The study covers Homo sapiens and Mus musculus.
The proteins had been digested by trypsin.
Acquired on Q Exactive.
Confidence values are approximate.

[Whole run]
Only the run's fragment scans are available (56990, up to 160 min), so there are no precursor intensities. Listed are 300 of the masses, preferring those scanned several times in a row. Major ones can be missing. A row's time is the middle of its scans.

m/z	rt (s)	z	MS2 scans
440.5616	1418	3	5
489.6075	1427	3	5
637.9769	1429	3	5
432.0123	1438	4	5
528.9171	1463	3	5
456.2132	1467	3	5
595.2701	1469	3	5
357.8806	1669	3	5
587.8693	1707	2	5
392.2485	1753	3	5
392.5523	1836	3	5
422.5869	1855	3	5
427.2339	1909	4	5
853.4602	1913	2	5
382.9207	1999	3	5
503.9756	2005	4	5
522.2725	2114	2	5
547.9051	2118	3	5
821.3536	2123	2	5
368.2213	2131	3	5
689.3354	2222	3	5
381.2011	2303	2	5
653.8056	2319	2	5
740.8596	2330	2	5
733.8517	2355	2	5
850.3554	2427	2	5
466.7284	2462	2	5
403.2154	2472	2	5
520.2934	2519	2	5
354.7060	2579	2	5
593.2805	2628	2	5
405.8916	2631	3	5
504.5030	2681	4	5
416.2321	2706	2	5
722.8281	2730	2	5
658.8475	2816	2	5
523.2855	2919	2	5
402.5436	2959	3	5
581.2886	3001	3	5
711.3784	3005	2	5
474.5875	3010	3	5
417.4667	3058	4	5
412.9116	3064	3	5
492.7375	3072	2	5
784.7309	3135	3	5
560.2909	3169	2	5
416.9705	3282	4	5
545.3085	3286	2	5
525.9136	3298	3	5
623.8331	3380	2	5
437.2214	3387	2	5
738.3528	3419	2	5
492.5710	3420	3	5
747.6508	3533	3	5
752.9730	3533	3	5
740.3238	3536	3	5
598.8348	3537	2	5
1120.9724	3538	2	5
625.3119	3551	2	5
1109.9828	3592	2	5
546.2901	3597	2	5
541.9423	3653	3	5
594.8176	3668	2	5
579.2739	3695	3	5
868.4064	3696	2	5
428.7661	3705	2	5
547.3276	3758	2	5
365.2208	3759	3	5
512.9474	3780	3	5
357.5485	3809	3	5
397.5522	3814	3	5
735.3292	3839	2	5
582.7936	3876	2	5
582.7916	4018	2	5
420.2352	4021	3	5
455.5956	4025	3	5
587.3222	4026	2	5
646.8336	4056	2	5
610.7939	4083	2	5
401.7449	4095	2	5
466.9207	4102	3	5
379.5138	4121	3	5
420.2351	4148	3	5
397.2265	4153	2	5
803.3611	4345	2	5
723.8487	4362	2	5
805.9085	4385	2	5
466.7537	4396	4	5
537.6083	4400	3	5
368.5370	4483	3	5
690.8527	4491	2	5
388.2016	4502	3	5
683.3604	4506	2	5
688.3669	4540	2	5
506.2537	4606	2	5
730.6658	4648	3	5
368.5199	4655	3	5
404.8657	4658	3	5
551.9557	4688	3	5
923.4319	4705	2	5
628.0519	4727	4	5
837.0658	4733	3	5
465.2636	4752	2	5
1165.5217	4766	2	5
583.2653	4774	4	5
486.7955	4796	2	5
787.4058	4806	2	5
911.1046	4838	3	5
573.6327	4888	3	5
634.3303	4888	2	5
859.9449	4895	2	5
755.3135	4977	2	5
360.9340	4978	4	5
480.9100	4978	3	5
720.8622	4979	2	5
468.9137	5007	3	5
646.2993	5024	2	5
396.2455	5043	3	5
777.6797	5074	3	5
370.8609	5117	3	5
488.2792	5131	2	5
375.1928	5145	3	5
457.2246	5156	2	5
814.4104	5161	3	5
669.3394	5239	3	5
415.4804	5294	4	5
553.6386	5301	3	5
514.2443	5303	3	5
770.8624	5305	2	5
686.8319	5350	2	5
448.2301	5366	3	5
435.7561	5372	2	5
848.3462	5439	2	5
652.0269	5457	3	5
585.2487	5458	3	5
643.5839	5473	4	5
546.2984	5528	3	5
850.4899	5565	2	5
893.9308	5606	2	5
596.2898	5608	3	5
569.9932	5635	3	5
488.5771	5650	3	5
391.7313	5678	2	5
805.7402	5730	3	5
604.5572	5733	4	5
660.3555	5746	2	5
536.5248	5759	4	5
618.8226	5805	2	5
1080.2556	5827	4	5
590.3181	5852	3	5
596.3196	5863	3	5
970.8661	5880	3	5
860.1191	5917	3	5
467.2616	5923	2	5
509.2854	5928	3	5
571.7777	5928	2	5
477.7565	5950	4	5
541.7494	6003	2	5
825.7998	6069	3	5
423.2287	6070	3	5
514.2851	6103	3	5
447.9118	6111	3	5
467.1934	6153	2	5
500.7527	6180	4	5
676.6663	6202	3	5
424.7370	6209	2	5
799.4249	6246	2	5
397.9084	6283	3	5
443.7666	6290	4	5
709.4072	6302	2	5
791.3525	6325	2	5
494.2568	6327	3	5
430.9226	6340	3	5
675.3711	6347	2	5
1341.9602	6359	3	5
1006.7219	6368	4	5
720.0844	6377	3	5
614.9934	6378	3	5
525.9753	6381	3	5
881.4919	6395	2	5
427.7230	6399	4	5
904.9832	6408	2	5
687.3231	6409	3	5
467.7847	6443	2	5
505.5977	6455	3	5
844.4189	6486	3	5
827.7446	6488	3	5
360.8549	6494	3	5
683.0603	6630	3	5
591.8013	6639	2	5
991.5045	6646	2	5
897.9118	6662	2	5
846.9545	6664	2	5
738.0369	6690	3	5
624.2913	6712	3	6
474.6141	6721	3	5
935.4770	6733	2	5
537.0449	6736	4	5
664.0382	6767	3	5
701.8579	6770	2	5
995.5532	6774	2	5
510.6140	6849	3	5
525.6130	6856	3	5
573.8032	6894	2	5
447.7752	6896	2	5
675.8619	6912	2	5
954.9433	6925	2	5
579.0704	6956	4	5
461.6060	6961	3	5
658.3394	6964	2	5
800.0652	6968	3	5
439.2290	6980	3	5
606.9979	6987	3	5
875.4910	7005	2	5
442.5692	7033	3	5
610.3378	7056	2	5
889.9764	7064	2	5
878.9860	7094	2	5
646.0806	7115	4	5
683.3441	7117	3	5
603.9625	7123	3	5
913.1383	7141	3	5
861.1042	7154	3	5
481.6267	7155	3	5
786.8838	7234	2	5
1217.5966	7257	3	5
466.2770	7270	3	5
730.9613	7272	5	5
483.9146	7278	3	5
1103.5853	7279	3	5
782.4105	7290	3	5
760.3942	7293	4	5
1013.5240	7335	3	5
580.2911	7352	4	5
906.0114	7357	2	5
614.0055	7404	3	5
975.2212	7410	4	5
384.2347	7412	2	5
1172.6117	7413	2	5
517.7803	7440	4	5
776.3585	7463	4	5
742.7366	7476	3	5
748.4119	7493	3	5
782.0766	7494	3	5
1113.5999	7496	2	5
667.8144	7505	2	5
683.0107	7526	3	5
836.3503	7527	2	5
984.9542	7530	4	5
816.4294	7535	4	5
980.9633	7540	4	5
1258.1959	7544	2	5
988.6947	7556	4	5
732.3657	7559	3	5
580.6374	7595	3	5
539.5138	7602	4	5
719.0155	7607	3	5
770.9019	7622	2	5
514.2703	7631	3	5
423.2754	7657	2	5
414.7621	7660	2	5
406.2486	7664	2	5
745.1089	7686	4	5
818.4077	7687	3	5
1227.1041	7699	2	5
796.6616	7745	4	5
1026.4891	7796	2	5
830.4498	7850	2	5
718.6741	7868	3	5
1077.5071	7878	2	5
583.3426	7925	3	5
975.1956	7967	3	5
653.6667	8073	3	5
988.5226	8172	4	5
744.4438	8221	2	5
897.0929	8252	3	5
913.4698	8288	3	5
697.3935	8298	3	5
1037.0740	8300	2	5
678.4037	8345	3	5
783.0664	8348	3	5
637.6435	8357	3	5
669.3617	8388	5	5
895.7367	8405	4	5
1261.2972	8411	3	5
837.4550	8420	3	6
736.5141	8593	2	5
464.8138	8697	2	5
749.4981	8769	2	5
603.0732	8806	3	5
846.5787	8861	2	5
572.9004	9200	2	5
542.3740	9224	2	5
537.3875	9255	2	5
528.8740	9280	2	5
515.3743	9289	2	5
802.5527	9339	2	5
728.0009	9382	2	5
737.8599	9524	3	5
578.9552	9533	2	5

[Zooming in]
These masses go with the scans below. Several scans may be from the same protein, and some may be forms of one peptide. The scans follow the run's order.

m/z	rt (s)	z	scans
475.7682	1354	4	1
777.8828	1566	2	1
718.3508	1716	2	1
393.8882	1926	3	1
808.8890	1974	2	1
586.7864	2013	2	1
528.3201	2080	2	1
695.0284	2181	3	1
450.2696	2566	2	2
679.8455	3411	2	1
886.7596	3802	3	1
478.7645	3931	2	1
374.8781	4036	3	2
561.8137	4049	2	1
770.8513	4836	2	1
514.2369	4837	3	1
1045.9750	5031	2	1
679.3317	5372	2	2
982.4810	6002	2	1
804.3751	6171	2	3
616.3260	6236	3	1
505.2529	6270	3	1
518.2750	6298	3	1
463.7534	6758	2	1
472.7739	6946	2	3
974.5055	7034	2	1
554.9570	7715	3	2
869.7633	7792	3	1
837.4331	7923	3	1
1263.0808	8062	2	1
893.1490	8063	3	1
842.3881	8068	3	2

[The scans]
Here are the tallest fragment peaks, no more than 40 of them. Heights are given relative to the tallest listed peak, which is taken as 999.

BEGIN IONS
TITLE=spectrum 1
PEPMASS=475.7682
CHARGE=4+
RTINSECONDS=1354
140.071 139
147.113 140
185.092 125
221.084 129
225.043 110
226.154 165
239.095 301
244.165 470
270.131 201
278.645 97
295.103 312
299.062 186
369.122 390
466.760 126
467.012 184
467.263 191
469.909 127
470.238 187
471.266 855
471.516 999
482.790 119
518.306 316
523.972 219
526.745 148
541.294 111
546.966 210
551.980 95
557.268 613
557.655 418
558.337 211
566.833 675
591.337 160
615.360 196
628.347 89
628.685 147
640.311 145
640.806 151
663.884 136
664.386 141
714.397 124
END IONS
Matched peaks: 147.113: y(1)+, 244.165: y(2)+, 482.790: y(9)++, 518.306: y(10)++, 566.833: y(11)++, 615.360: y(12)++, 663.884: y(13)++, 523.972: y(15)+++, 557.655: y(16)+++, 591.337: y(17)+++, 226.154: y(2)-H2O+, 557.268: b(5)-NH3+, 278.645: b(5)-H2O++, 471.266: precursor-H2O++++, 471.516: precursor-NH3++++, 664.386: y(13)++ iso1
First choice: QTTSRPPPAGGRPKPQPK (0.99)
Protein: Unconventional myosin-Ie (MYO1E, Q12965)

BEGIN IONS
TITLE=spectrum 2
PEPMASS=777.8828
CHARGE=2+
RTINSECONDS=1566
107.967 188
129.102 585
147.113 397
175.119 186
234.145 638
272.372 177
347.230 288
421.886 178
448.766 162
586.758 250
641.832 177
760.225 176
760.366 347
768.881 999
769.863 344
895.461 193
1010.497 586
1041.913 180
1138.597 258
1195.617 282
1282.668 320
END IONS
Matched peaks: 147.113: y(1)+, 234.145: y(2)+, 347.230: y(3)+, 895.461: y(9)+, 1010.497: y(10)+, 1138.597: y(11)+, 1195.617: y(12)+, 1282.668: y(13)+, 641.832: y(13)++, 129.102: y(1)-H2O+, 768.881: precursor-H2O++
First choice: NGTSGKDSATTSTLSK (0.99)
Protein: Aryl hydrocarbon receptor (AHR, P35869)

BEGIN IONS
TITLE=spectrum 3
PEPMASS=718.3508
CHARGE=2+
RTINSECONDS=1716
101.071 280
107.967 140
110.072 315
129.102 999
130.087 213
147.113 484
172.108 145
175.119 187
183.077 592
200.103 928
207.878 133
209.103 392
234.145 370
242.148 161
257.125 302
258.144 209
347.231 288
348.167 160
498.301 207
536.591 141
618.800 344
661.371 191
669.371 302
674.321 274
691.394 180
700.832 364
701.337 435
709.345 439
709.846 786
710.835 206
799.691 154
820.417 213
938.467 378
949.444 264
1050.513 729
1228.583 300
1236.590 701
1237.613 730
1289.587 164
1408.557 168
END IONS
Matched peaks: 147.113: y(1)+, 234.145: y(2)+, 347.231: y(3)+, 691.394: y(6)+, 1236.590: y(11)+, 618.800: y(11)++, 200.103: b(2)+, 257.125: b(3)+, 1289.587: b(12)+, 129.102: y(1)-H2O+, 130.087: y(1)-NH3+, 674.321: y(12)-NH3++, 183.077: b(2)-NH3+, 172.108: a(2)+, 709.345: precursor-H2O++, 709.846: precursor-NH3++, 258.144: int EK, 101.071: immonium Q
First choice: AQGETEESEKLSK (0.99)
Protein: Mediator of RNA polymerase II transcription subunit 1 (MED1, Q15648)

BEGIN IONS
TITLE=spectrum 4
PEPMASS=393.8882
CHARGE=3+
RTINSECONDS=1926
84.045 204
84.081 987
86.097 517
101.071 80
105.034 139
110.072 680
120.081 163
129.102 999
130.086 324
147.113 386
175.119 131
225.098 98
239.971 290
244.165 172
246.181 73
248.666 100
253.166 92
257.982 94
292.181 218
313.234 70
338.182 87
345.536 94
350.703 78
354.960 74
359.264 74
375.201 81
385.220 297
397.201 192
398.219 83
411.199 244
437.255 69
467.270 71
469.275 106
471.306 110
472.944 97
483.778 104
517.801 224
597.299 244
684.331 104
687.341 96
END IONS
Matched peaks: 147.113: y(1)+, 246.181: y(2)+, 359.264: y(3)+, 248.666: y(4)++, 292.181: y(5)++, 398.219: y(7)++, 385.220: b(3)+, 597.299: b(5)+, 684.331: b(6)+, 411.199: b(7)++, 129.102: y(1)-H2O+, 130.086: y(1)-NH3+, 253.166: b(2)-NH3+, 225.098: int SH, 338.182: int SHI, 84.081: immonium K-NH3, 86.097: immonium L/I, 110.072: immonium H
First choice: LRDPDSHIVK (0.99)
Protein: KIF-binding protein (KIFBP, Q96EK5)

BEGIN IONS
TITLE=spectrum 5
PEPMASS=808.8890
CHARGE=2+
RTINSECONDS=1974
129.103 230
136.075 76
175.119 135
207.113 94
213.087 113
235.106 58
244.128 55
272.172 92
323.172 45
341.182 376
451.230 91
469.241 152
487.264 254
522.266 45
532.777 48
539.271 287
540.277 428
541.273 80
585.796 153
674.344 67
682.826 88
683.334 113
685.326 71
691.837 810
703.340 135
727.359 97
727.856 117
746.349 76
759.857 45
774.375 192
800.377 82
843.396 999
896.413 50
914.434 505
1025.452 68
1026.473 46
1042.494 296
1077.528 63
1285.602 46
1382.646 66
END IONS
Matched peaks: 175.119: y(1)+, 272.172: y(2)+, 487.264: y(4)+, 746.349: y(7)+, 843.396: y(8)+, 914.434: y(9)+, 1042.494: y(10)+, 585.796: y(11)++, 1285.602: y(12)+, 691.837: y(13)++, 727.359: y(14)++, 235.106: b(2)+, 703.340: b(6)+, 774.375: b(7)+, 896.413: y(9)-H2O+, 1025.452: y(10)-NH3+, 682.826: y(13)-H2O++, 685.326: b(6)-H2O+, 207.113: a(2)+, 800.377: precursor-NH3++, 213.087: int PD, 244.128: int DK, 341.182: int PDK, 469.241: int PDKQ, 540.277: int PDKQA, 136.075: immonium Y, 727.856: y(14)++ iso1
First choice: YAPDKQAPGSDSQPR (0.99)
Protein: Sphingomyelin phosphodiesterase 4 (SMPD4, Q9NXE4)

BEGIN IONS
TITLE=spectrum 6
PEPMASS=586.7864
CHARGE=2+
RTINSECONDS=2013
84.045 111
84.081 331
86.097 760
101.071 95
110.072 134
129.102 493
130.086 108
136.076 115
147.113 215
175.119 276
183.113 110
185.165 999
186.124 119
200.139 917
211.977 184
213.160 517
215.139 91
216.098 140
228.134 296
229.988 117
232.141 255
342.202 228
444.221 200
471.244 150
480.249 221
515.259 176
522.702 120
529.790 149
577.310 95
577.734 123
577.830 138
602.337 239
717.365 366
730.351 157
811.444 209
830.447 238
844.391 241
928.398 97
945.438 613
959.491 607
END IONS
Matched peaks: 175.119: y(1)+, 232.141: y(2)+, 444.221: y(4)+, 515.259: y(5)+, 730.351: y(7)+, 844.391: y(8)+, 945.438: y(9)+, 228.134: b(2)+, 200.139: a(2)+, 84.045: immonium Q-NH3, 86.097: immonium L/I, 101.071: immonium Q
First choice: NITNSQAPDGR (0.99)
Protein: M-phase inducer phosphatase 2 (CDC25B, P30305)

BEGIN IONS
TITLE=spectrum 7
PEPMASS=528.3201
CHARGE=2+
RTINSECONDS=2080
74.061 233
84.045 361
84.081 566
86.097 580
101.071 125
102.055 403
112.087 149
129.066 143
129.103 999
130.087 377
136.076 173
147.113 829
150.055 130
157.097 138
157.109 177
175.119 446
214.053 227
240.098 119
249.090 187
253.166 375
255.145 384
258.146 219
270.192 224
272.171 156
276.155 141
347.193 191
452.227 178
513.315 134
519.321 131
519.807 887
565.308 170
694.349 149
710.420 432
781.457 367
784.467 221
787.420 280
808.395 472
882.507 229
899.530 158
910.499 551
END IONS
Matched peaks: 175.119: y(1)+, 272.171: y(2)+, 899.530: y(9)+, 784.467: b(8)+, 157.109: y(1)-H2O+, 255.145: y(2)-NH3+, 882.507: y(9)-NH3+, 519.321: precursor-H2O++, 519.807: precursor-NH3++, 86.097: immonium L/I, 112.087: immonium R-NH3
First choice: RVVLASASPR (0.90)
Protein: Probable bifunctional dTTP/UTP pyrophosphatase/methyltransferase protein (ASMTL, O95671)
Probably co-isolated: IRPLTEAEK/2 at m/z 528.81, with 147.113: y(1)+, 270.192: b(2)+, 276.155: y(2)+, 347.193: y(3)+, 710.420: b(6)+, 781.457: b(7)+, 787.420: y(7)+, 910.499: b(8)+

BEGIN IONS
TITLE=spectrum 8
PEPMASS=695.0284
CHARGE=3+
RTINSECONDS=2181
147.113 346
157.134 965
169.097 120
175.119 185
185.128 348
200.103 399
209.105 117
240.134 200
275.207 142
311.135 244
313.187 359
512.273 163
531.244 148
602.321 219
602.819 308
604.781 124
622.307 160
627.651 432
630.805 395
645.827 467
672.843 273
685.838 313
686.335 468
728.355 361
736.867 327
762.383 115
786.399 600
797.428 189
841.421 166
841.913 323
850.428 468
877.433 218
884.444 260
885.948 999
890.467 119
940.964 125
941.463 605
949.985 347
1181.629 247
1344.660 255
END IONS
Matched peaks: 147.113: y(1)+, 275.207: y(2)+, 797.428: y(6)+, 1344.660: y(10)+, 672.843: y(10)++, 736.867: y(11)++, 786.399: y(12)++, 850.428: y(13)++, 885.948: y(14)++, 949.985: y(15)++, 185.128: b(2)+, 313.187: b(3)+, 728.355: y(11)-NH3++, 841.421: y(13)-H2O++, 841.913: y(13)-NH3++, 877.433: y(14)-NH3++, 940.964: y(15)-H2O++, 941.463: y(15)-NH3++, 157.134: a(2)+, 200.103: int QA
First choice: ALQAQVQYQQQHEQQKK (0.99)
Protein: Spindle assembly abnormal protein 6 homolog (SASS6, Q6UVJ0)

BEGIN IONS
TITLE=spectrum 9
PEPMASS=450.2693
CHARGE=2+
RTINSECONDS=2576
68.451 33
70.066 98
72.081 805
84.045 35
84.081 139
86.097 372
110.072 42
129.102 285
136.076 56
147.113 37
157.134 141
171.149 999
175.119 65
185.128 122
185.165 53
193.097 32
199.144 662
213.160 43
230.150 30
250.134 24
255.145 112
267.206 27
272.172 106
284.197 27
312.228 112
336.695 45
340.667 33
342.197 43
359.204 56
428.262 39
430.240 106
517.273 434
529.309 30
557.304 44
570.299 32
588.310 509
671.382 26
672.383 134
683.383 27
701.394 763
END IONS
Matched peaks: 175.119: y(1)+, 272.172: y(2)+, 359.204: y(3)+, 430.240: y(4)+, 517.273: y(5)+, 588.310: y(6)+, 701.394: y(7)+, 199.144: b(2)+, 312.228: b(3)+, 255.145: y(2)-NH3+, 250.134: y(5)-H2O++, 570.299: y(6)-H2O+, 683.383: y(7)-H2O+, 342.197: y(7)-H2O++, 171.149: a(2)+, 157.134: int LA-CO, 185.128: int LA, 185.165: int VL-CO, 213.160: int VL, 284.197: int VLA, 70.066: immonium P, 72.081: immonium V, 86.097: immonium L/I
First choice: VVLASASPR (0.99)
Protein: Probable bifunctional dTTP/UTP pyrophosphatase/methyltransferase protein (ASMTL, O95671)

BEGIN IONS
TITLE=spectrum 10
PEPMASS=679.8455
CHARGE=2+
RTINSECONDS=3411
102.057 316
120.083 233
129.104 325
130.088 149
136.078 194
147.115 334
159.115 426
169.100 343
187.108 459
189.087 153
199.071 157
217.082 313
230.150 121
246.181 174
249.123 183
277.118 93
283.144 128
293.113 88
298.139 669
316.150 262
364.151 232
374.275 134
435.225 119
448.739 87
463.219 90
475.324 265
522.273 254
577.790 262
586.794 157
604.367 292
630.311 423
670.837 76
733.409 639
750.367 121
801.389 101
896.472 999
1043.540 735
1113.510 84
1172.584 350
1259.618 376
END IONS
Matched peaks: 147.115: y(1)+, 246.181: y(2)+, 374.275: y(3)+, 475.324: y(4)+, 604.367: y(5)+, 733.409: y(6)+, 896.472: y(7)+, 448.739: y(7)++, 1043.540: y(8)+, 522.273: y(8)++, 1172.584: y(9)+, 586.794: y(9)++, 1259.618: y(10)+, 630.311: y(10)++, 187.108: b(2)+, 316.150: b(3)+, 463.219: b(4)+, 1113.510: b(9)+, 130.088: y(1)-NH3+, 577.790: y(9)-H2O++, 169.100: b(2)-H2O+, 298.139: b(3)-H2O+, 159.115: a(2)+, 435.225: a(4)+, 670.837: precursor-H2O++, 189.087: int SE-CO, 199.071: int SE-H2O, 217.082: int SE, 230.150: int TK, 249.123: int EF-CO, 277.118: int EF, 293.113: int YE, 364.151: int SEF, 120.083: immonium F, 136.078: immonium Y
First choice: VSEFYEETKVK (0.99)
Protein: Probable bifunctional dTTP/UTP pyrophosphatase/methyltransferase protein (ASMTL, O95671)

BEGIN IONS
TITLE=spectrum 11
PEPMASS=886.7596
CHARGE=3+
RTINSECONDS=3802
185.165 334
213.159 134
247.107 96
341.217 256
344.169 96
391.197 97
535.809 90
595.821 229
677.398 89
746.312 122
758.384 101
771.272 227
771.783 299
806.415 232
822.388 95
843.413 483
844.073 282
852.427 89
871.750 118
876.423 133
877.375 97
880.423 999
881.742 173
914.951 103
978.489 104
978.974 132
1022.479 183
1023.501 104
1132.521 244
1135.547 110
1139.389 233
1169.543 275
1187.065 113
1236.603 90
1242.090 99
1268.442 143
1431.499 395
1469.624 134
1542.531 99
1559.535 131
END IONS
Matched peaks: nothing assigned
First choice: not identified

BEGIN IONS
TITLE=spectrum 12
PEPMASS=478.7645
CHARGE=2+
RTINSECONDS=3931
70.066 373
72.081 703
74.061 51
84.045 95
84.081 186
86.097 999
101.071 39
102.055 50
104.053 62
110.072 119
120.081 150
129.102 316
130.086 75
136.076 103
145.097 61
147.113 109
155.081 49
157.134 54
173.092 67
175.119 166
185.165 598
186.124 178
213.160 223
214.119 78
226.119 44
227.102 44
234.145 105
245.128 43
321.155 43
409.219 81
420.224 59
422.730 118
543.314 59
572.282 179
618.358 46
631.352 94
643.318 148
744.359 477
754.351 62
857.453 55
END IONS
Matched peaks: 175.119: y(1)+, 409.219: y(3)+, 572.282: y(4)+, 643.318: y(5)+, 857.453: y(7)+, 213.160: b(2)+, 321.155: y(2)-NH3+, 420.224: y(7)-H2O++, 185.165: a(2)+, 145.097: int TA-CO, 155.081: int TA-H2O, 173.092: int TA, 72.081: immonium V, 74.061: immonium T, 86.097: immonium L/I, 136.076: immonium Y
First choice: VLTAYAYR (0.99)
Protein: TBC1 domain family member 8B (TBC1D8B, Q0IIM8)

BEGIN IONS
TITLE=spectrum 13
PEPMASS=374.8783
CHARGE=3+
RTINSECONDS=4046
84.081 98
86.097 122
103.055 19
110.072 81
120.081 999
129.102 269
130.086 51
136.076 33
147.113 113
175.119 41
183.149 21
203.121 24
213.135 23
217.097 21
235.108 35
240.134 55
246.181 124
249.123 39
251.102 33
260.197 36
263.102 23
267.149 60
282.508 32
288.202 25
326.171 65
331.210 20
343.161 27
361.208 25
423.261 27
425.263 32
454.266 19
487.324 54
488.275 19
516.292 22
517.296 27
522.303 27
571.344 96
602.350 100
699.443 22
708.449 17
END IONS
Matched peaks: 147.113: y(1)+, 246.181: y(2)+, 361.208: y(3)+, 571.344: y(5)+, 699.443: y(6)+, 488.275: y(8)++, 129.102: y(1)-H2O+, 130.086: y(1)-NH3+, 267.149: a(2)+, 326.171: int PID, 454.266: int KPID, 84.081: immonium K-NH3, 86.097: immonium L/I, 120.081: immonium F
First choice: FFEKPIDVK (0.99)
Protein: TBC1 domain family member 8B (TBC1D8B, Q0IIM8)

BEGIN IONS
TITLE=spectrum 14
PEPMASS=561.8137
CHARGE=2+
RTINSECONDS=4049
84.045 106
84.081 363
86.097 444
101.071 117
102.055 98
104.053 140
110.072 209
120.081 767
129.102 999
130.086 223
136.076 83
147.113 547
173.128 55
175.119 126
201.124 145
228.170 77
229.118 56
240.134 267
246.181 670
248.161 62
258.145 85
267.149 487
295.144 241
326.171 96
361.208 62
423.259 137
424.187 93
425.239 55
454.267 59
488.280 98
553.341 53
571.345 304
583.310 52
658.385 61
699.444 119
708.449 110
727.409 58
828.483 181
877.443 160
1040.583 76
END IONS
The same neutral mass as scan 13, at another charge and at about the same time. Shared peaks include scan 13's y(1)+, y(2)+, y(3)+, y(5)+, y(6)+ and y(8)++.
Matched peaks: 147.113: y(1)+, 246.181: y(2)+, 361.208: y(3)+, 571.345: y(5)+, 699.444: y(6)+, 828.483: y(7)+, 488.280: y(8)++, 295.144: b(2)+, 424.187: b(3)+, 877.443: b(7)+, 129.102: y(1)-H2O+, 130.086: y(1)-NH3+, 228.170: y(2)-H2O+, 267.149: a(2)+, 201.124: int ID-CO, 229.118: int ID, 240.134: int EK-H2O, 258.145: int EK, 326.171: int PID, 425.239: int PIDV, 454.267: int KPID, 84.045: immonium E-H2O, 84.081: immonium K-NH3, 86.097: immonium L/I, 102.055: immonium E, 120.081: immonium F
First choice: FFEKPIDVK (0.99)
Protein: TBC1 domain family member 8B (TBC1D8B, Q0IIM8)

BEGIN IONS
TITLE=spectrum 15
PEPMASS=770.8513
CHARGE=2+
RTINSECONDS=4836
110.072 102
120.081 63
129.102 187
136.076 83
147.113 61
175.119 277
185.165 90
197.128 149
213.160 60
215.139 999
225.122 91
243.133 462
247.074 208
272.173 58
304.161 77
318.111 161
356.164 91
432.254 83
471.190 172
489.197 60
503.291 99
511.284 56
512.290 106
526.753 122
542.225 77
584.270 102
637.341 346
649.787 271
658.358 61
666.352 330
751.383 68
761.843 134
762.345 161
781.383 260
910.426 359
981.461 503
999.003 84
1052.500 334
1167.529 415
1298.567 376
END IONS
Matched peaks: 175.119: y(1)+, 304.161: y(2)+, 432.254: y(3)+, 503.291: y(4)+, 666.352: y(5)+, 781.383: y(6)+, 910.426: y(7)+, 981.461: y(8)+, 1052.500: y(9)+, 526.753: y(9)++, 1167.529: y(10)+, 584.270: y(10)++, 1298.567: y(11)+, 649.787: y(11)++, 243.133: b(2)+, 489.197: b(4)+, 225.122: b(2)-H2O+, 356.164: b(3)-H2O+, 471.190: b(4)-H2O+, 542.225: b(5)-H2O+, 215.139: a(2)+, 761.843: precursor-H2O++, 247.074: int MD, 318.111: int MDA, 136.076: immonium Y, 762.345: precursor-H2O++ iso1
First choice: EIMDAAEDYAKER (0.99)
Protein: Aspartate--tRNA ligase, cytoplasmic (DARS1, P14868)

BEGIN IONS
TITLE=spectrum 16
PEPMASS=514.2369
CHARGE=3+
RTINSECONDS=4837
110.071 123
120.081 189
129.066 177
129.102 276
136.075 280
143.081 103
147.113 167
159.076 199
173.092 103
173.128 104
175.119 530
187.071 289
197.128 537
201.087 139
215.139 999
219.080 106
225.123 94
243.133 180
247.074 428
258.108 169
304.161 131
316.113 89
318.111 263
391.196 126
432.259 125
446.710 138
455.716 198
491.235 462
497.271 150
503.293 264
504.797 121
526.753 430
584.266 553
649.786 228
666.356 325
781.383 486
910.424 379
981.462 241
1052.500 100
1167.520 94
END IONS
Same neutral mass as scan 15, at another charge and at about the same time. The peaks in common include that scan's y(6)+, y(7)+, y(8)+, y(9)+, y(9)++, y(10)+, y(10)++ and y(11)++.
Matched peaks: 175.119: y(1)+, 304.161: y(2)+, 432.259: y(3)+, 503.293: y(4)+, 666.356: y(5)+, 781.383: y(6)+, 391.196: y(6)++, 910.424: y(7)+, 455.716: y(7)++, 981.462: y(8)+, 491.235: y(8)++, 1052.500: y(9)+, 526.753: y(9)++, 1167.520: y(10)+, 584.266: y(10)++, 649.786: y(11)++, 243.133: b(2)+, 446.710: y(7)-H2O++, 225.123: b(2)-H2O+, 215.139: a(2)+, 143.081: int AA, 159.076: int DA-CO, 173.092: int AE-CO, 187.071: int DA, 201.087: int AE, 219.080: int MD-CO, 247.074: int MD, 258.108: int DAA, 316.113: int AED, 318.111: int MDA, 136.075: immonium Y
First choice: EIMDAAEDYAKER (0.99)
Protein: Aspartate--tRNA ligase, cytoplasmic (DARS1, P14868)

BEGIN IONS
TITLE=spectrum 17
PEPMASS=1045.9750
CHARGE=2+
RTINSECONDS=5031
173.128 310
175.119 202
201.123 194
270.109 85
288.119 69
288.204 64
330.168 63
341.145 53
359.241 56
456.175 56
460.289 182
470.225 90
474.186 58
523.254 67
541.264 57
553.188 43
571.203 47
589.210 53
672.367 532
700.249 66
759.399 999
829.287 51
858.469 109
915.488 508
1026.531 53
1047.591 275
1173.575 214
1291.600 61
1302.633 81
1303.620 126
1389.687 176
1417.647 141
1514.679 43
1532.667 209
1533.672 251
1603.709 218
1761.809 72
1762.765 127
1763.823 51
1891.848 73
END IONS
Matched peaks: 175.119: y(1)+, 288.204: y(2)+, 359.241: y(3)+, 460.289: y(4)+, 672.367: y(6)+, 759.399: y(7)+, 858.469: y(8)+, 915.488: y(9)+, 1173.575: y(11)+, 1302.633: y(12)+, 1417.647: y(13)+, 1532.667: y(14)+, 1603.709: y(15)+, 201.123: b(2)+, 330.168: b(3)+, 1026.531: y(10)-H2O+, 1514.679: y(14)-H2O+, 470.225: b(5)-H2O+, 541.264: b(6)-H2O+, 173.128: a(2)+, 270.109: int EGT-H2O, 288.119: int EGT, 1533.672: y(14)+ iso1
First choice: SIEGTADDEEEGVSPDTAIR (0.99)
Protein: Sister chromatid cohesion protein PDS5 homolog A (PDS5A, Q29RF7)

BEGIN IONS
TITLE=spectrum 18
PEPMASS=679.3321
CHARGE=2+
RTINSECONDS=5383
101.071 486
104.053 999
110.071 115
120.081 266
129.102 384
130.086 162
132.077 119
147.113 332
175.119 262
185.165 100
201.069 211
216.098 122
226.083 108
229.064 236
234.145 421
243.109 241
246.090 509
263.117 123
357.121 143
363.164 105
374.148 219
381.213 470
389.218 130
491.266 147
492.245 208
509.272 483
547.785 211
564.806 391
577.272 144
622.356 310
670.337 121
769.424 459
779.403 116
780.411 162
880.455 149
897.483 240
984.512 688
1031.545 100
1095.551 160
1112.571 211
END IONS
Matched peaks: 147.113: y(1)+, 234.145: y(2)+, 381.213: y(3)+, 509.272: y(4)+, 622.356: y(5)+, 769.424: y(6)+, 897.483: y(7)+, 984.512: y(8)+, 1112.571: y(9)+, 246.090: b(2)+, 374.148: b(3)+, 129.102: y(1)-H2O+, 130.086: y(1)-NH3+, 491.266: y(4)-H2O+, 492.245: y(4)-NH3+, 880.455: y(7)-NH3+, 1095.551: y(9)-NH3+, 547.785: y(9)-H2O++, 229.064: b(2)-NH3+, 357.121: b(3)-NH3+, 216.098: int QS, 243.109: int NQ, 363.164: int SQF, 389.218: int QFI, 101.071: immonium Q, 104.053: immonium M, 120.081: immonium F
First choice: MNQSQFIQFSK (0.99)
Protein: TBC1 domain family member 8B (TBC1D8B, Q0IIM8)

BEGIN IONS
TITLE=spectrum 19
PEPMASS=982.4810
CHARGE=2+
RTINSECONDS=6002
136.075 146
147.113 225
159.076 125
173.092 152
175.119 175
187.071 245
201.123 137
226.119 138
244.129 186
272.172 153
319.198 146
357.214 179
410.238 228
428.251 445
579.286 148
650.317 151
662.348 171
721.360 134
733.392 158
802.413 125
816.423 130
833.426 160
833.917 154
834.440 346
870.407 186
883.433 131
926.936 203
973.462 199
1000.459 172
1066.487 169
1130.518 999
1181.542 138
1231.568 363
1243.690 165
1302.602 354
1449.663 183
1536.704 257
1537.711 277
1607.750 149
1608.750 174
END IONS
Matched peaks: 147.113: y(1)+, 319.198: y(3)+, 579.286: y(5)+, 650.317: y(6)+, 870.407: y(8)+, 1130.518: y(10)+, 1231.568: y(11)+, 1302.602: y(12)+, 1449.663: y(13)+, 1536.704: y(14)+, 1607.750: y(15)+, 357.214: b(3)+, 428.251: b(4)+, 662.348: b(6)+, 733.392: b(7)+, 834.440: b(8)+, 410.238: b(4)-H2O+, 816.423: b(8)-H2O+, 201.123: a(2)+, 973.462: precursor-H2O++, 159.076: int AS, 173.092: int AT, 244.129: int DK, 136.075: immonium Y, 1537.711: y(14)+ iso1, 1608.750: y(15)+ iso1
First choice: LDKASFATPYGYAMETAK (0.99)
Protein: Probable bifunctional dTTP/UTP pyrophosphatase/methyltransferase protein (ASMTL, O95671)

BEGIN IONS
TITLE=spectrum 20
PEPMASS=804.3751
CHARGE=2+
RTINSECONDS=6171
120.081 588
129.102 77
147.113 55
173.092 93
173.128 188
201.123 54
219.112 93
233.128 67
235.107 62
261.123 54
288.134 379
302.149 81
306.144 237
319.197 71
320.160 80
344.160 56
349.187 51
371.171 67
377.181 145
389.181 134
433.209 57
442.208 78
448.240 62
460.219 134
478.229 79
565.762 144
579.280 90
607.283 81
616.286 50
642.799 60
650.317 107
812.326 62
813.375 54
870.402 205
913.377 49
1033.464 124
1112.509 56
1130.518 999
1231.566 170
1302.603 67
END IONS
Against scan 19, the neutral mass is about 356.21 Da lighter. Recurring here: that scan's y(1)+, y(3)+, y(5)+, y(6)+, y(8)+, y(10)+, y(11)+ and y(12)+. Shifted by that mass: scan 19's b(6)+ to 306.144 (b(3)+ here), b(7)+ to 377.181 (b(4)+ here), b(8)+ to 478.229 (b(5)+ here).
Matched peaks: 147.113: y(1)+, 319.197: y(3)+, 448.240: y(4)+, 579.280: y(5)+, 650.317: y(6)+, 813.375: y(7)+, 870.402: y(8)+, 1033.464: y(9)+, 1130.518: y(10)+, 565.762: y(10)++, 1231.566: y(11)+, 616.286: y(11)++, 1302.603: y(12)+, 306.144: b(3)+, 377.181: b(4)+, 478.229: b(5)+, 129.102: y(1)-H2O+, 201.123: y(2)-NH3+, 1112.509: y(10)-H2O+, 607.283: y(11)-H2O++, 642.799: y(12)-H2O++, 288.134: b(3)-H2O+, 460.219: b(5)-H2O+, 349.187: a(4)+, 173.092: int AT, 219.112: int FA, 233.128: int PY-CO, 235.107: int SF, 261.123: int PY, 302.149: int FAT-H2O, 320.160: int FAT, 433.209: int ATPY, 120.081: immonium F
First choice: ASFATPYGYAMETAK (0.99)
Protein: Probable bifunctional dTTP/UTP pyrophosphatase/methyltransferase protein (ASMTL, O95671)

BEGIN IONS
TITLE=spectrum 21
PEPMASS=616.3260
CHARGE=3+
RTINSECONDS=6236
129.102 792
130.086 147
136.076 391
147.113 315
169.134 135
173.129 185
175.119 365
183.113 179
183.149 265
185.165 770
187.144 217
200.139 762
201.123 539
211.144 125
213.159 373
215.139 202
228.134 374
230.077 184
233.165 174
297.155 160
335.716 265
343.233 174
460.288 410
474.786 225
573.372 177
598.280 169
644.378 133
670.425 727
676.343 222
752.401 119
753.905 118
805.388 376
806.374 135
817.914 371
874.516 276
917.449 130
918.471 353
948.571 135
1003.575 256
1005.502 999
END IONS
Matched peaks: 175.119: y(1)+, 460.288: y(4)+, 573.372: y(5)+, 670.425: y(6)+, 335.716: y(6)++, 874.516: y(8)+, 752.401: y(13)++, 817.914: y(14)++, 213.159: b(2)+, 185.165: a(2)+
First choice: VLMENEKEGFPITALR (0.90)
Protein: Cyclin-dependent kinase 9 (CDK9, P50750)
Probably co-isolated: NLSLEELQMR/2 at m/z 616.82, with 228.134: b(2)+, 676.343: y(5)+, 805.388: y(6)+, 918.471: y(7)+, 1005.502: y(8)+

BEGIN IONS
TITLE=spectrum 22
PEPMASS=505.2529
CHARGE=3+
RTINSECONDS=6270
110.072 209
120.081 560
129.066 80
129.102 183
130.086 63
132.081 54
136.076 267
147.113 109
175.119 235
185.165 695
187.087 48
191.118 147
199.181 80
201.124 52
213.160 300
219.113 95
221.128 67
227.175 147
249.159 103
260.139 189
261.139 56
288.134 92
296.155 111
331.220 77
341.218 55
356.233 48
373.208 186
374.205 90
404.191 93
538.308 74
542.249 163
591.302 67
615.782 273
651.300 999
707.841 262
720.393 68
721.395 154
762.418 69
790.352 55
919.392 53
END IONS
Matched peaks: 175.119: y(1)+, 331.220: y(2)+, 591.302: y(4)+, 296.155: y(4)++, 404.191: y(6)++, 542.249: y(8)++, 615.782: y(9)++, 651.300: y(10)++, 707.841: y(11)++, 213.160: b(2)+, 790.352: y(6)-NH3+, 919.392: y(7)-NH3+, 185.165: a(2)+, 191.118: int AF-CO, 219.113: int AF, 120.081: immonium F
First choice: VLAFFETDMERR (0.99)
Protein: KIF-binding protein (KIFBP, Q96EK5)

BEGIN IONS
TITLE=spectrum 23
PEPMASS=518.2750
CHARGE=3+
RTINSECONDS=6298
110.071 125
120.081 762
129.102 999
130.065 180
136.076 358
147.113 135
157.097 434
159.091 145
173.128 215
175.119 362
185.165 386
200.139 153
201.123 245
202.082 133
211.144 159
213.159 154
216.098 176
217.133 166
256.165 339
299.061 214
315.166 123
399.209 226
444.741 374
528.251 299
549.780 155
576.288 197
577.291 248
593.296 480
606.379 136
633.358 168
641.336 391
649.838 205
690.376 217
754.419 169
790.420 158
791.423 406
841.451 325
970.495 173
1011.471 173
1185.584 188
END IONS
Matched peaks: nothing assigned
First choice: none found

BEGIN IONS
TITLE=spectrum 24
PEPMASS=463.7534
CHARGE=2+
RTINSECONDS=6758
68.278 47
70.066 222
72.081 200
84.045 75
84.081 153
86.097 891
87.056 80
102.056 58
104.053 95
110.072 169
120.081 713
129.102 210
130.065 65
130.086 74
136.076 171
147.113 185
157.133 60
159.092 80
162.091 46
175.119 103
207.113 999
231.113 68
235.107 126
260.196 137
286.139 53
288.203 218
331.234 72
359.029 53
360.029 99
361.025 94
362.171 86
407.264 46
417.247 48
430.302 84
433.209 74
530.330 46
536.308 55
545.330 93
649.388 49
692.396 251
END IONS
Matched peaks: 147.113: y(1)+, 260.196: y(2)+, 331.234: y(3)+, 430.302: y(4)+, 545.330: y(5)+, 692.396: y(6)+, 235.107: b(2)+, 129.102: y(1)-H2O+, 130.086: y(1)-NH3+, 207.113: a(2)+, 286.139: int DVA, 362.171: int FDV, 433.209: int FDVA, 72.081: immonium V, 84.081: immonium K-NH3, 86.097: immonium L/I, 120.081: immonium F
First choice: SFFDVALK (0.99)
Protein: Aryl hydrocarbon receptor (AHR, P35869)

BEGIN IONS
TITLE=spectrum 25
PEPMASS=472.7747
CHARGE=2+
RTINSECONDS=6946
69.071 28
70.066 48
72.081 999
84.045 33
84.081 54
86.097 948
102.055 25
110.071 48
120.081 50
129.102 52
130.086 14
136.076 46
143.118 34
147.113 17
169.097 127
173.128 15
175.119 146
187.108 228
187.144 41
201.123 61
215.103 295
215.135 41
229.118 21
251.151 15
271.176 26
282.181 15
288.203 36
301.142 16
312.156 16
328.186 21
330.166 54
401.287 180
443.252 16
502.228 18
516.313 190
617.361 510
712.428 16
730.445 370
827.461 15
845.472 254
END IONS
Matched peaks: 175.119: y(1)+, 288.203: y(2)+, 401.287: y(3)+, 516.313: y(4)+, 617.361: y(5)+, 730.445: y(6)+, 845.472: y(7)+, 215.103: b(2)+, 328.186: b(3)+, 271.176: y(2)-NH3+, 712.428: y(6)-H2O+, 827.461: y(7)-H2O+, 187.108: a(2)+, 201.123: int DI-CO, 229.118: int DI, 312.156: int DIT-H2O, 330.166: int DIT, 443.252: int ITDL, 72.081: immonium V, 86.097: immonium L/I
First choice: VDITDLIR (0.99)
Protein: TBC1 domain family member 8B (TBC1D8B, Q0IIM8)

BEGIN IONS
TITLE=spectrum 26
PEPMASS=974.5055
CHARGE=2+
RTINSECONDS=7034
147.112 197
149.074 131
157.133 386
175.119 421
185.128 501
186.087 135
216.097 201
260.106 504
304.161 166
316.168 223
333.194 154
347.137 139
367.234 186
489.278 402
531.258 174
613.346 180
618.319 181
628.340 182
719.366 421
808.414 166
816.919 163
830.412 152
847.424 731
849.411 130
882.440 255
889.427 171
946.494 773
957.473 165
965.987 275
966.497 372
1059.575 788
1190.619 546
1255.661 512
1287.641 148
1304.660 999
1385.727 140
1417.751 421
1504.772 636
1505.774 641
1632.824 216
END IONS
Matched peaks: 175.119: y(1)+, 304.161: y(2)+, 489.278: y(4)+, 618.319: y(5)+, 719.366: y(6)+, 847.424: y(7)+, 946.494: y(8)+, 1059.575: y(9)+, 1190.619: y(10)+, 1304.660: y(11)+, 1417.751: y(12)+, 1504.772: y(13)+, 1632.824: y(14)+, 816.919: y(14)++, 882.440: y(15)++, 185.128: b(2)+, 316.168: b(3)+, 531.258: b(5)+, 889.427: b(8)+, 1287.641: y(11)-NH3+, 808.414: y(14)-NH3++, 157.133: a(2)+, 965.987: precursor-NH3++, 216.097: int QS, 260.106: int MQ, 347.137: int MQS, 966.497: precursor-NH3++ iso1, 1505.774: y(13)+ iso1
First choice: ALMQSLNMLVQTEGKER (0.99)
Protein: Probable bifunctional dTTP/UTP pyrophosphatase/methyltransferase protein (ASMTL, O95671)

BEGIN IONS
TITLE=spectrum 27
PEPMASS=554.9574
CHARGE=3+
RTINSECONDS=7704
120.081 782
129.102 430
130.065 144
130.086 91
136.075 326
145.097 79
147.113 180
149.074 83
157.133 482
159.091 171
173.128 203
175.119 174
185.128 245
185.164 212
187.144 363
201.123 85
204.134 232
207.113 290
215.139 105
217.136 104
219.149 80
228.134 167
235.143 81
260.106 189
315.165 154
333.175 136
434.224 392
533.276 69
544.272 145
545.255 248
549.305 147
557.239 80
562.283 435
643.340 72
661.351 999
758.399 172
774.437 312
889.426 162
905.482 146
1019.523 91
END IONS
Against scan 26, the neutral mass is about 285.15 Da lighter. The peaks in common include that scan's b(2)+ and b(8)+. Shifted by that mass: that scan's y(4)+ to 204.134 (y(2)+ here), y(5)+ to 333.175 (y(3)+ here), y(6)+ to 434.224 (y(4)+ here), y(7)+ to 562.283 (y(5)+ here), y(8)+ to 661.351 (y(6)+ here).
Matched peaks: 147.113: y(1)+, 204.134: y(2)+, 333.175: y(3)+, 434.224: y(4)+, 562.283: y(5)+, 661.351: y(6)+, 774.437: y(7)+, 905.482: y(8)+, 1019.523: y(9)+, 185.128: b(2)+, 889.426: b(8)+, 129.102: y(1)-H2O+, 130.086: y(1)-NH3+, 315.165: y(3)-H2O+, 544.272: y(5)-H2O+, 545.255: y(5)-NH3+, 643.340: y(6)-H2O+, 157.133: a(2)+, 173.128: int SL-CO, 201.123: int SL, 228.134: int LN, 260.106: int MQ
First choice: ALMQSLNMLVQTEGK (0.99)
Protein: Probable bifunctional dTTP/UTP pyrophosphatase/methyltransferase protein (ASMTL, O95671)

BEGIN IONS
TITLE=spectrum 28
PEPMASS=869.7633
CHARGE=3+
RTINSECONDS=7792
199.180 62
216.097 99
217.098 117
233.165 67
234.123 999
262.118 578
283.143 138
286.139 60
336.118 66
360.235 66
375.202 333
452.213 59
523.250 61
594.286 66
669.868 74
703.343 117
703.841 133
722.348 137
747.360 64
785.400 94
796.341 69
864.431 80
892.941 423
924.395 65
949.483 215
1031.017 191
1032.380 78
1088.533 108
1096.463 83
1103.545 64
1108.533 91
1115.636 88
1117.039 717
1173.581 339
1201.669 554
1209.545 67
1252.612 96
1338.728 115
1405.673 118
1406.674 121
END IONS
Matched peaks: 360.235: y(3)+, 1201.669: y(10)+, 1338.728: y(11)+, 669.868: y(11)++, 864.431: y(14)++, 892.941: y(15)++, 949.483: y(16)++, 1031.017: y(17)++, 1088.533: y(18)++, 1117.039: y(19)++, 1173.581: y(20)++, 262.118: b(2)+, 375.202: b(3)+, 1108.533: y(19)-NH3++, 234.123: a(2)+, 286.139: int IGD, 336.118: int GDY
First choice: NFIGDYIGMEEHPELQQFVGKR (0.90)
Protein: Unconventional myosin-Ie (MYO1E, Q12965)

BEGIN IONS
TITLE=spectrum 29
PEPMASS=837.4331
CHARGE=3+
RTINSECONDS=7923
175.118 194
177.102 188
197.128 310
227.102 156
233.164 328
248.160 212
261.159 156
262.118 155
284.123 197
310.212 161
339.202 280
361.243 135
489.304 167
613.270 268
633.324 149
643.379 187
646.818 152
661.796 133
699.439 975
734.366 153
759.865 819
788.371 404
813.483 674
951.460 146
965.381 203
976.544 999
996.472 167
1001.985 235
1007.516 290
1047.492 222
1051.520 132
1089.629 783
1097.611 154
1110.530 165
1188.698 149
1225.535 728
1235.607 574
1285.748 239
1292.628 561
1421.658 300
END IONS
Matched peaks: 248.160: y(2)+, 361.243: y(3)+, 489.304: y(4)+, 699.439: y(6)+, 813.483: y(7)+, 976.544: y(8)+, 1089.629: y(9)+, 1188.698: y(10)+, 1285.748: y(11)+, 643.379: y(11)++, 261.159: b(2)+, 633.324: b(5)+, 734.366: b(6)+, 996.472: b(8)+, 1225.535: b(10)+, 613.270: b(10)++, 661.796: b(11)++, 1421.658: b(12)+, 233.164: a(2)+, 197.128: int PV, 310.212: int PVL, 339.202: int PLQ
First choice: LFDKETFDNDPVLYNPLQITK (0.99)
Protein: TBC1 domain family member 8B (TBC1D8B, Q0IIM8)

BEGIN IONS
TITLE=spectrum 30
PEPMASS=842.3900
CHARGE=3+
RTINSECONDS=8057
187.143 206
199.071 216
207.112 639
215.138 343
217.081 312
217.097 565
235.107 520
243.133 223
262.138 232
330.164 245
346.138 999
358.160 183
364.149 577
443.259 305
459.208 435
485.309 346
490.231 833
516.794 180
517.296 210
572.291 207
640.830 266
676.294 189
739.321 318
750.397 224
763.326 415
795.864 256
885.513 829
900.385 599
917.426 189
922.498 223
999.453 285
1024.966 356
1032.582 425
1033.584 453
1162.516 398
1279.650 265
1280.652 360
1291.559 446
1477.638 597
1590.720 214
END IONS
Matched peaks: 262.138: y(2)+, 490.231: y(4)+, 676.294: y(6)+, 763.326: y(7)+, 900.385: y(8)+, 999.453: y(9)+, 1162.516: y(10)+, 1291.559: y(11)+, 1477.638: y(12)+, 739.321: y(12)++, 1590.720: y(13)+, 795.864: y(13)++, 1024.966: y(17)++, 235.107: b(2)+, 364.149: b(3)+, 217.097: b(2)-H2O+, 346.138: b(3)-H2O+, 917.426: b(8)-H2O+, 207.112: a(2)+, 199.071: int SE-H2O, 215.138: int EL-CO, 217.081: int SE, 243.133: int EL, 330.164: int SEL, 459.208: int ELSE
First choice: FSELSEELLWEYVHSGEPMDK (0.99)
Protein: Probable bifunctional dTTP/UTP pyrophosphatase/methyltransferase protein (ASMTL, O95671)

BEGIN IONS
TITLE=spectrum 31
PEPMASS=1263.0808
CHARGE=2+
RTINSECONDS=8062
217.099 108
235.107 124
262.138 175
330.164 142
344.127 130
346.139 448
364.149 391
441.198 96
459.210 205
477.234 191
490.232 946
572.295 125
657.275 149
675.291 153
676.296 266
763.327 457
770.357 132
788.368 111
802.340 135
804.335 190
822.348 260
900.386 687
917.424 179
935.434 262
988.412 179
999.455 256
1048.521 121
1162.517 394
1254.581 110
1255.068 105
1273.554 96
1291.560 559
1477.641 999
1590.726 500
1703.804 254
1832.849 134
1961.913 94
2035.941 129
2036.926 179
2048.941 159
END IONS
The same neutral mass as scan 30, at another charge and at about the same time. Shared peaks include scan 30's y(6)+, y(7)+, y(8)+, y(9)+, y(10)+, y(11)+, y(12)+ and y(13)+.
Matched peaks: 262.138: y(2)+, 490.232: y(4)+, 676.296: y(6)+, 763.327: y(7)+, 900.386: y(8)+, 999.455: y(9)+, 1162.517: y(10)+, 1291.560: y(11)+, 1477.641: y(12)+, 1590.726: y(13)+, 1703.804: y(14)+, 1832.849: y(15)+, 235.107: b(2)+, 364.149: b(3)+, 477.234: b(4)+, 822.348: b(7)+, 935.434: b(8)+, 1048.521: b(9)+, 2035.941: b(17)+, 1273.554: y(11)-H2O+, 217.099: b(2)-H2O+, 346.139: b(3)-H2O+, 675.291: b(6)-H2O+, 804.335: b(7)-H2O+, 917.424: b(8)-H2O+, 330.164: int SEL, 344.127: int PMD, 459.210: int ELSE
First choice: FSELSEELLWEYVHSGEPMDK (0.99)
Protein: Probable bifunctional dTTP/UTP pyrophosphatase/methyltransferase protein (ASMTL, O95671)

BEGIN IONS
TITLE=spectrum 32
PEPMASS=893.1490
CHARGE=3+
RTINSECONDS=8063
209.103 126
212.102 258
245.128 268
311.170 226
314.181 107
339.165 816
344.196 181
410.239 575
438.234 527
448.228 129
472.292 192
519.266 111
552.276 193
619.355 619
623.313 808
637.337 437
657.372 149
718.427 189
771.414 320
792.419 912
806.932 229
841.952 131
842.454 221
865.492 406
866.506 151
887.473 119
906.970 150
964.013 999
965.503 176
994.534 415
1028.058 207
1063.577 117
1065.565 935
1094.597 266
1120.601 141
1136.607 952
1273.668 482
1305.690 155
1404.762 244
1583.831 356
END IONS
Matched peaks: 619.355: y(5)+, 718.427: y(6)+, 865.492: y(7)+, 994.534: y(8)+, 1065.565: y(9)+, 1136.607: y(10)+, 1273.668: y(11)+, 637.337: y(11)++, 1583.831: y(14)+, 792.419: y(14)++, 841.952: y(15)++, 964.013: y(17)++, 1028.058: y(18)++, 1063.577: y(19)++, 1120.601: y(20)++, 339.165: b(3)+, 438.234: b(4)+, 552.276: b(5)+, 623.313: b(6)+, 1094.597: b(10)+, 1305.690: b(12)+, 1404.762: b(13)+, 771.414: b(14)++, 806.932: b(15)++, 842.454: b(16)++, 906.970: b(17)++, 311.170: a(3)+, 410.239: a(4)+, 887.473: precursor-NH3+++, 209.103: int HA, 212.102: int PN, 245.128: int PF, 314.181: int NAK, 344.196: int PFV, 448.228: int PNVH, 472.292: int KPFV, 519.266: int PNVHA
First choice: [Gln->pyro-Glu]-QLNVNAKPFVPNVHAAEFVPSFLR (0.99)
Protein: Isoform 2 of Eukaryotic peptide chain release factor GTP-binding subunit ERF3A (GSPT1, P15170-2) (or a close relative)

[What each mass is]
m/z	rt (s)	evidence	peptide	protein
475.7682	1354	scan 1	QTTSRPPPAGGRPKPQPK	MYO1E
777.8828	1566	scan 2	NGTSGKDSATTSTLSK	AHR
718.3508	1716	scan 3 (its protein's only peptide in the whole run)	AQGETEESEKLSK	MED1 (rests on one peptide)
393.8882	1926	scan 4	LRDPDSHIVK	KIFBP
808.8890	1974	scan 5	YAPDKQAPGSDSQPR	SMPD4
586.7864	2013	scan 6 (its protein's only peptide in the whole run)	NITNSQAPDGR	CDC25B (rests on one peptide)
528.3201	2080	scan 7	RVVLASASPR	ASMTL
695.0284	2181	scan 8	ALQAQVQYQQQHEQQKK	SASS6
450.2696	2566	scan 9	VVLASASPR	ASMTL
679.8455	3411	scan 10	VSEFYEETKVK	ASMTL
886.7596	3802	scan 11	not assigned	-
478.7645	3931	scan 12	VLTAYAYR	TBC1D8B
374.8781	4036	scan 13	FFEKPIDVK	TBC1D8B
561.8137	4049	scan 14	FFEKPIDVK	TBC1D8B
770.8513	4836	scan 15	EIMDAAEDYAKER	DARS1
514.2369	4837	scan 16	EIMDAAEDYAKER	DARS1
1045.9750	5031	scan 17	SIEGTADDEEEGVSPDTAIR	PDS5A
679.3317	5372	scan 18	MNQSQFIQFSK	TBC1D8B
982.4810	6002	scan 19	LDKASFATPYGYAMETAK	ASMTL
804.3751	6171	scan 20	ASFATPYGYAMETAK	ASMTL
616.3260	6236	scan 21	VLMENEKEGFPITALR	CDK9
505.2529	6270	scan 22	VLAFFETDMERR	KIFBP
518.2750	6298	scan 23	not assigned	-
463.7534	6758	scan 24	SFFDVALK	AHR
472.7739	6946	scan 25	VDITDLIR	TBC1D8B
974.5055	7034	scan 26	ALMQSLNMLVQTEGKER	ASMTL
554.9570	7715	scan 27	ALMQSLNMLVQTEGK	ASMTL
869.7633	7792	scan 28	NFIGDYIGMEEHPELQQFVGKR	MYO1E
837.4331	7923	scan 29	LFDKETFDNDPVLYNPLQITK	TBC1D8B
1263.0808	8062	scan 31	FSELSEELLWEYVHSGEPMDK	ASMTL
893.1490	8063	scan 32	[Gln->pyro-Glu]-QLNVNAKPFVPNVHAAEFVPSFLR	GSPT1 (or a close relative)
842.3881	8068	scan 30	FSELSEELLWEYVHSGEPMDK	ASMTL

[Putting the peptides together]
- Scans 1 and 28: 2 peptides of Unconventional myosin-Ie (MYO1E, Q12965). These scans cover residues 740-761 and 1031-1048 of its 1108 residues.
- Scans 2 and 24: 2 peptides of Aryl hydrocarbon receptor (AHR, P35869). These scans cover residues 81-88 and 433-448 of its 848 residues.
- Scans 4 and 22: 2 peptides of KIF-binding protein (KIFBP, Q96EK5). These scans cover residues 432-443 and 495-504 of its 621 residues.
- Scans 7, 9, 10, 19, 20, 26, 27, 30 and 31: 8 peptides of Probable bifunctional dTTP/UTP pyrophosphatase/methyltransferase protein (ASMTL, O95671). These scans cover residues 14-23, 46-63, 141-172 and 569-585 of its 621 residues.
- Scans 12, 13, 14, 18, 25 and 29: 5 peptides of TBC1 domain family member 8B (TBC1D8B, Q0IIM8). These scans cover residues 255-275, 558-565, 740-747, 987-997 and 1095-1103 of its 1120 residues.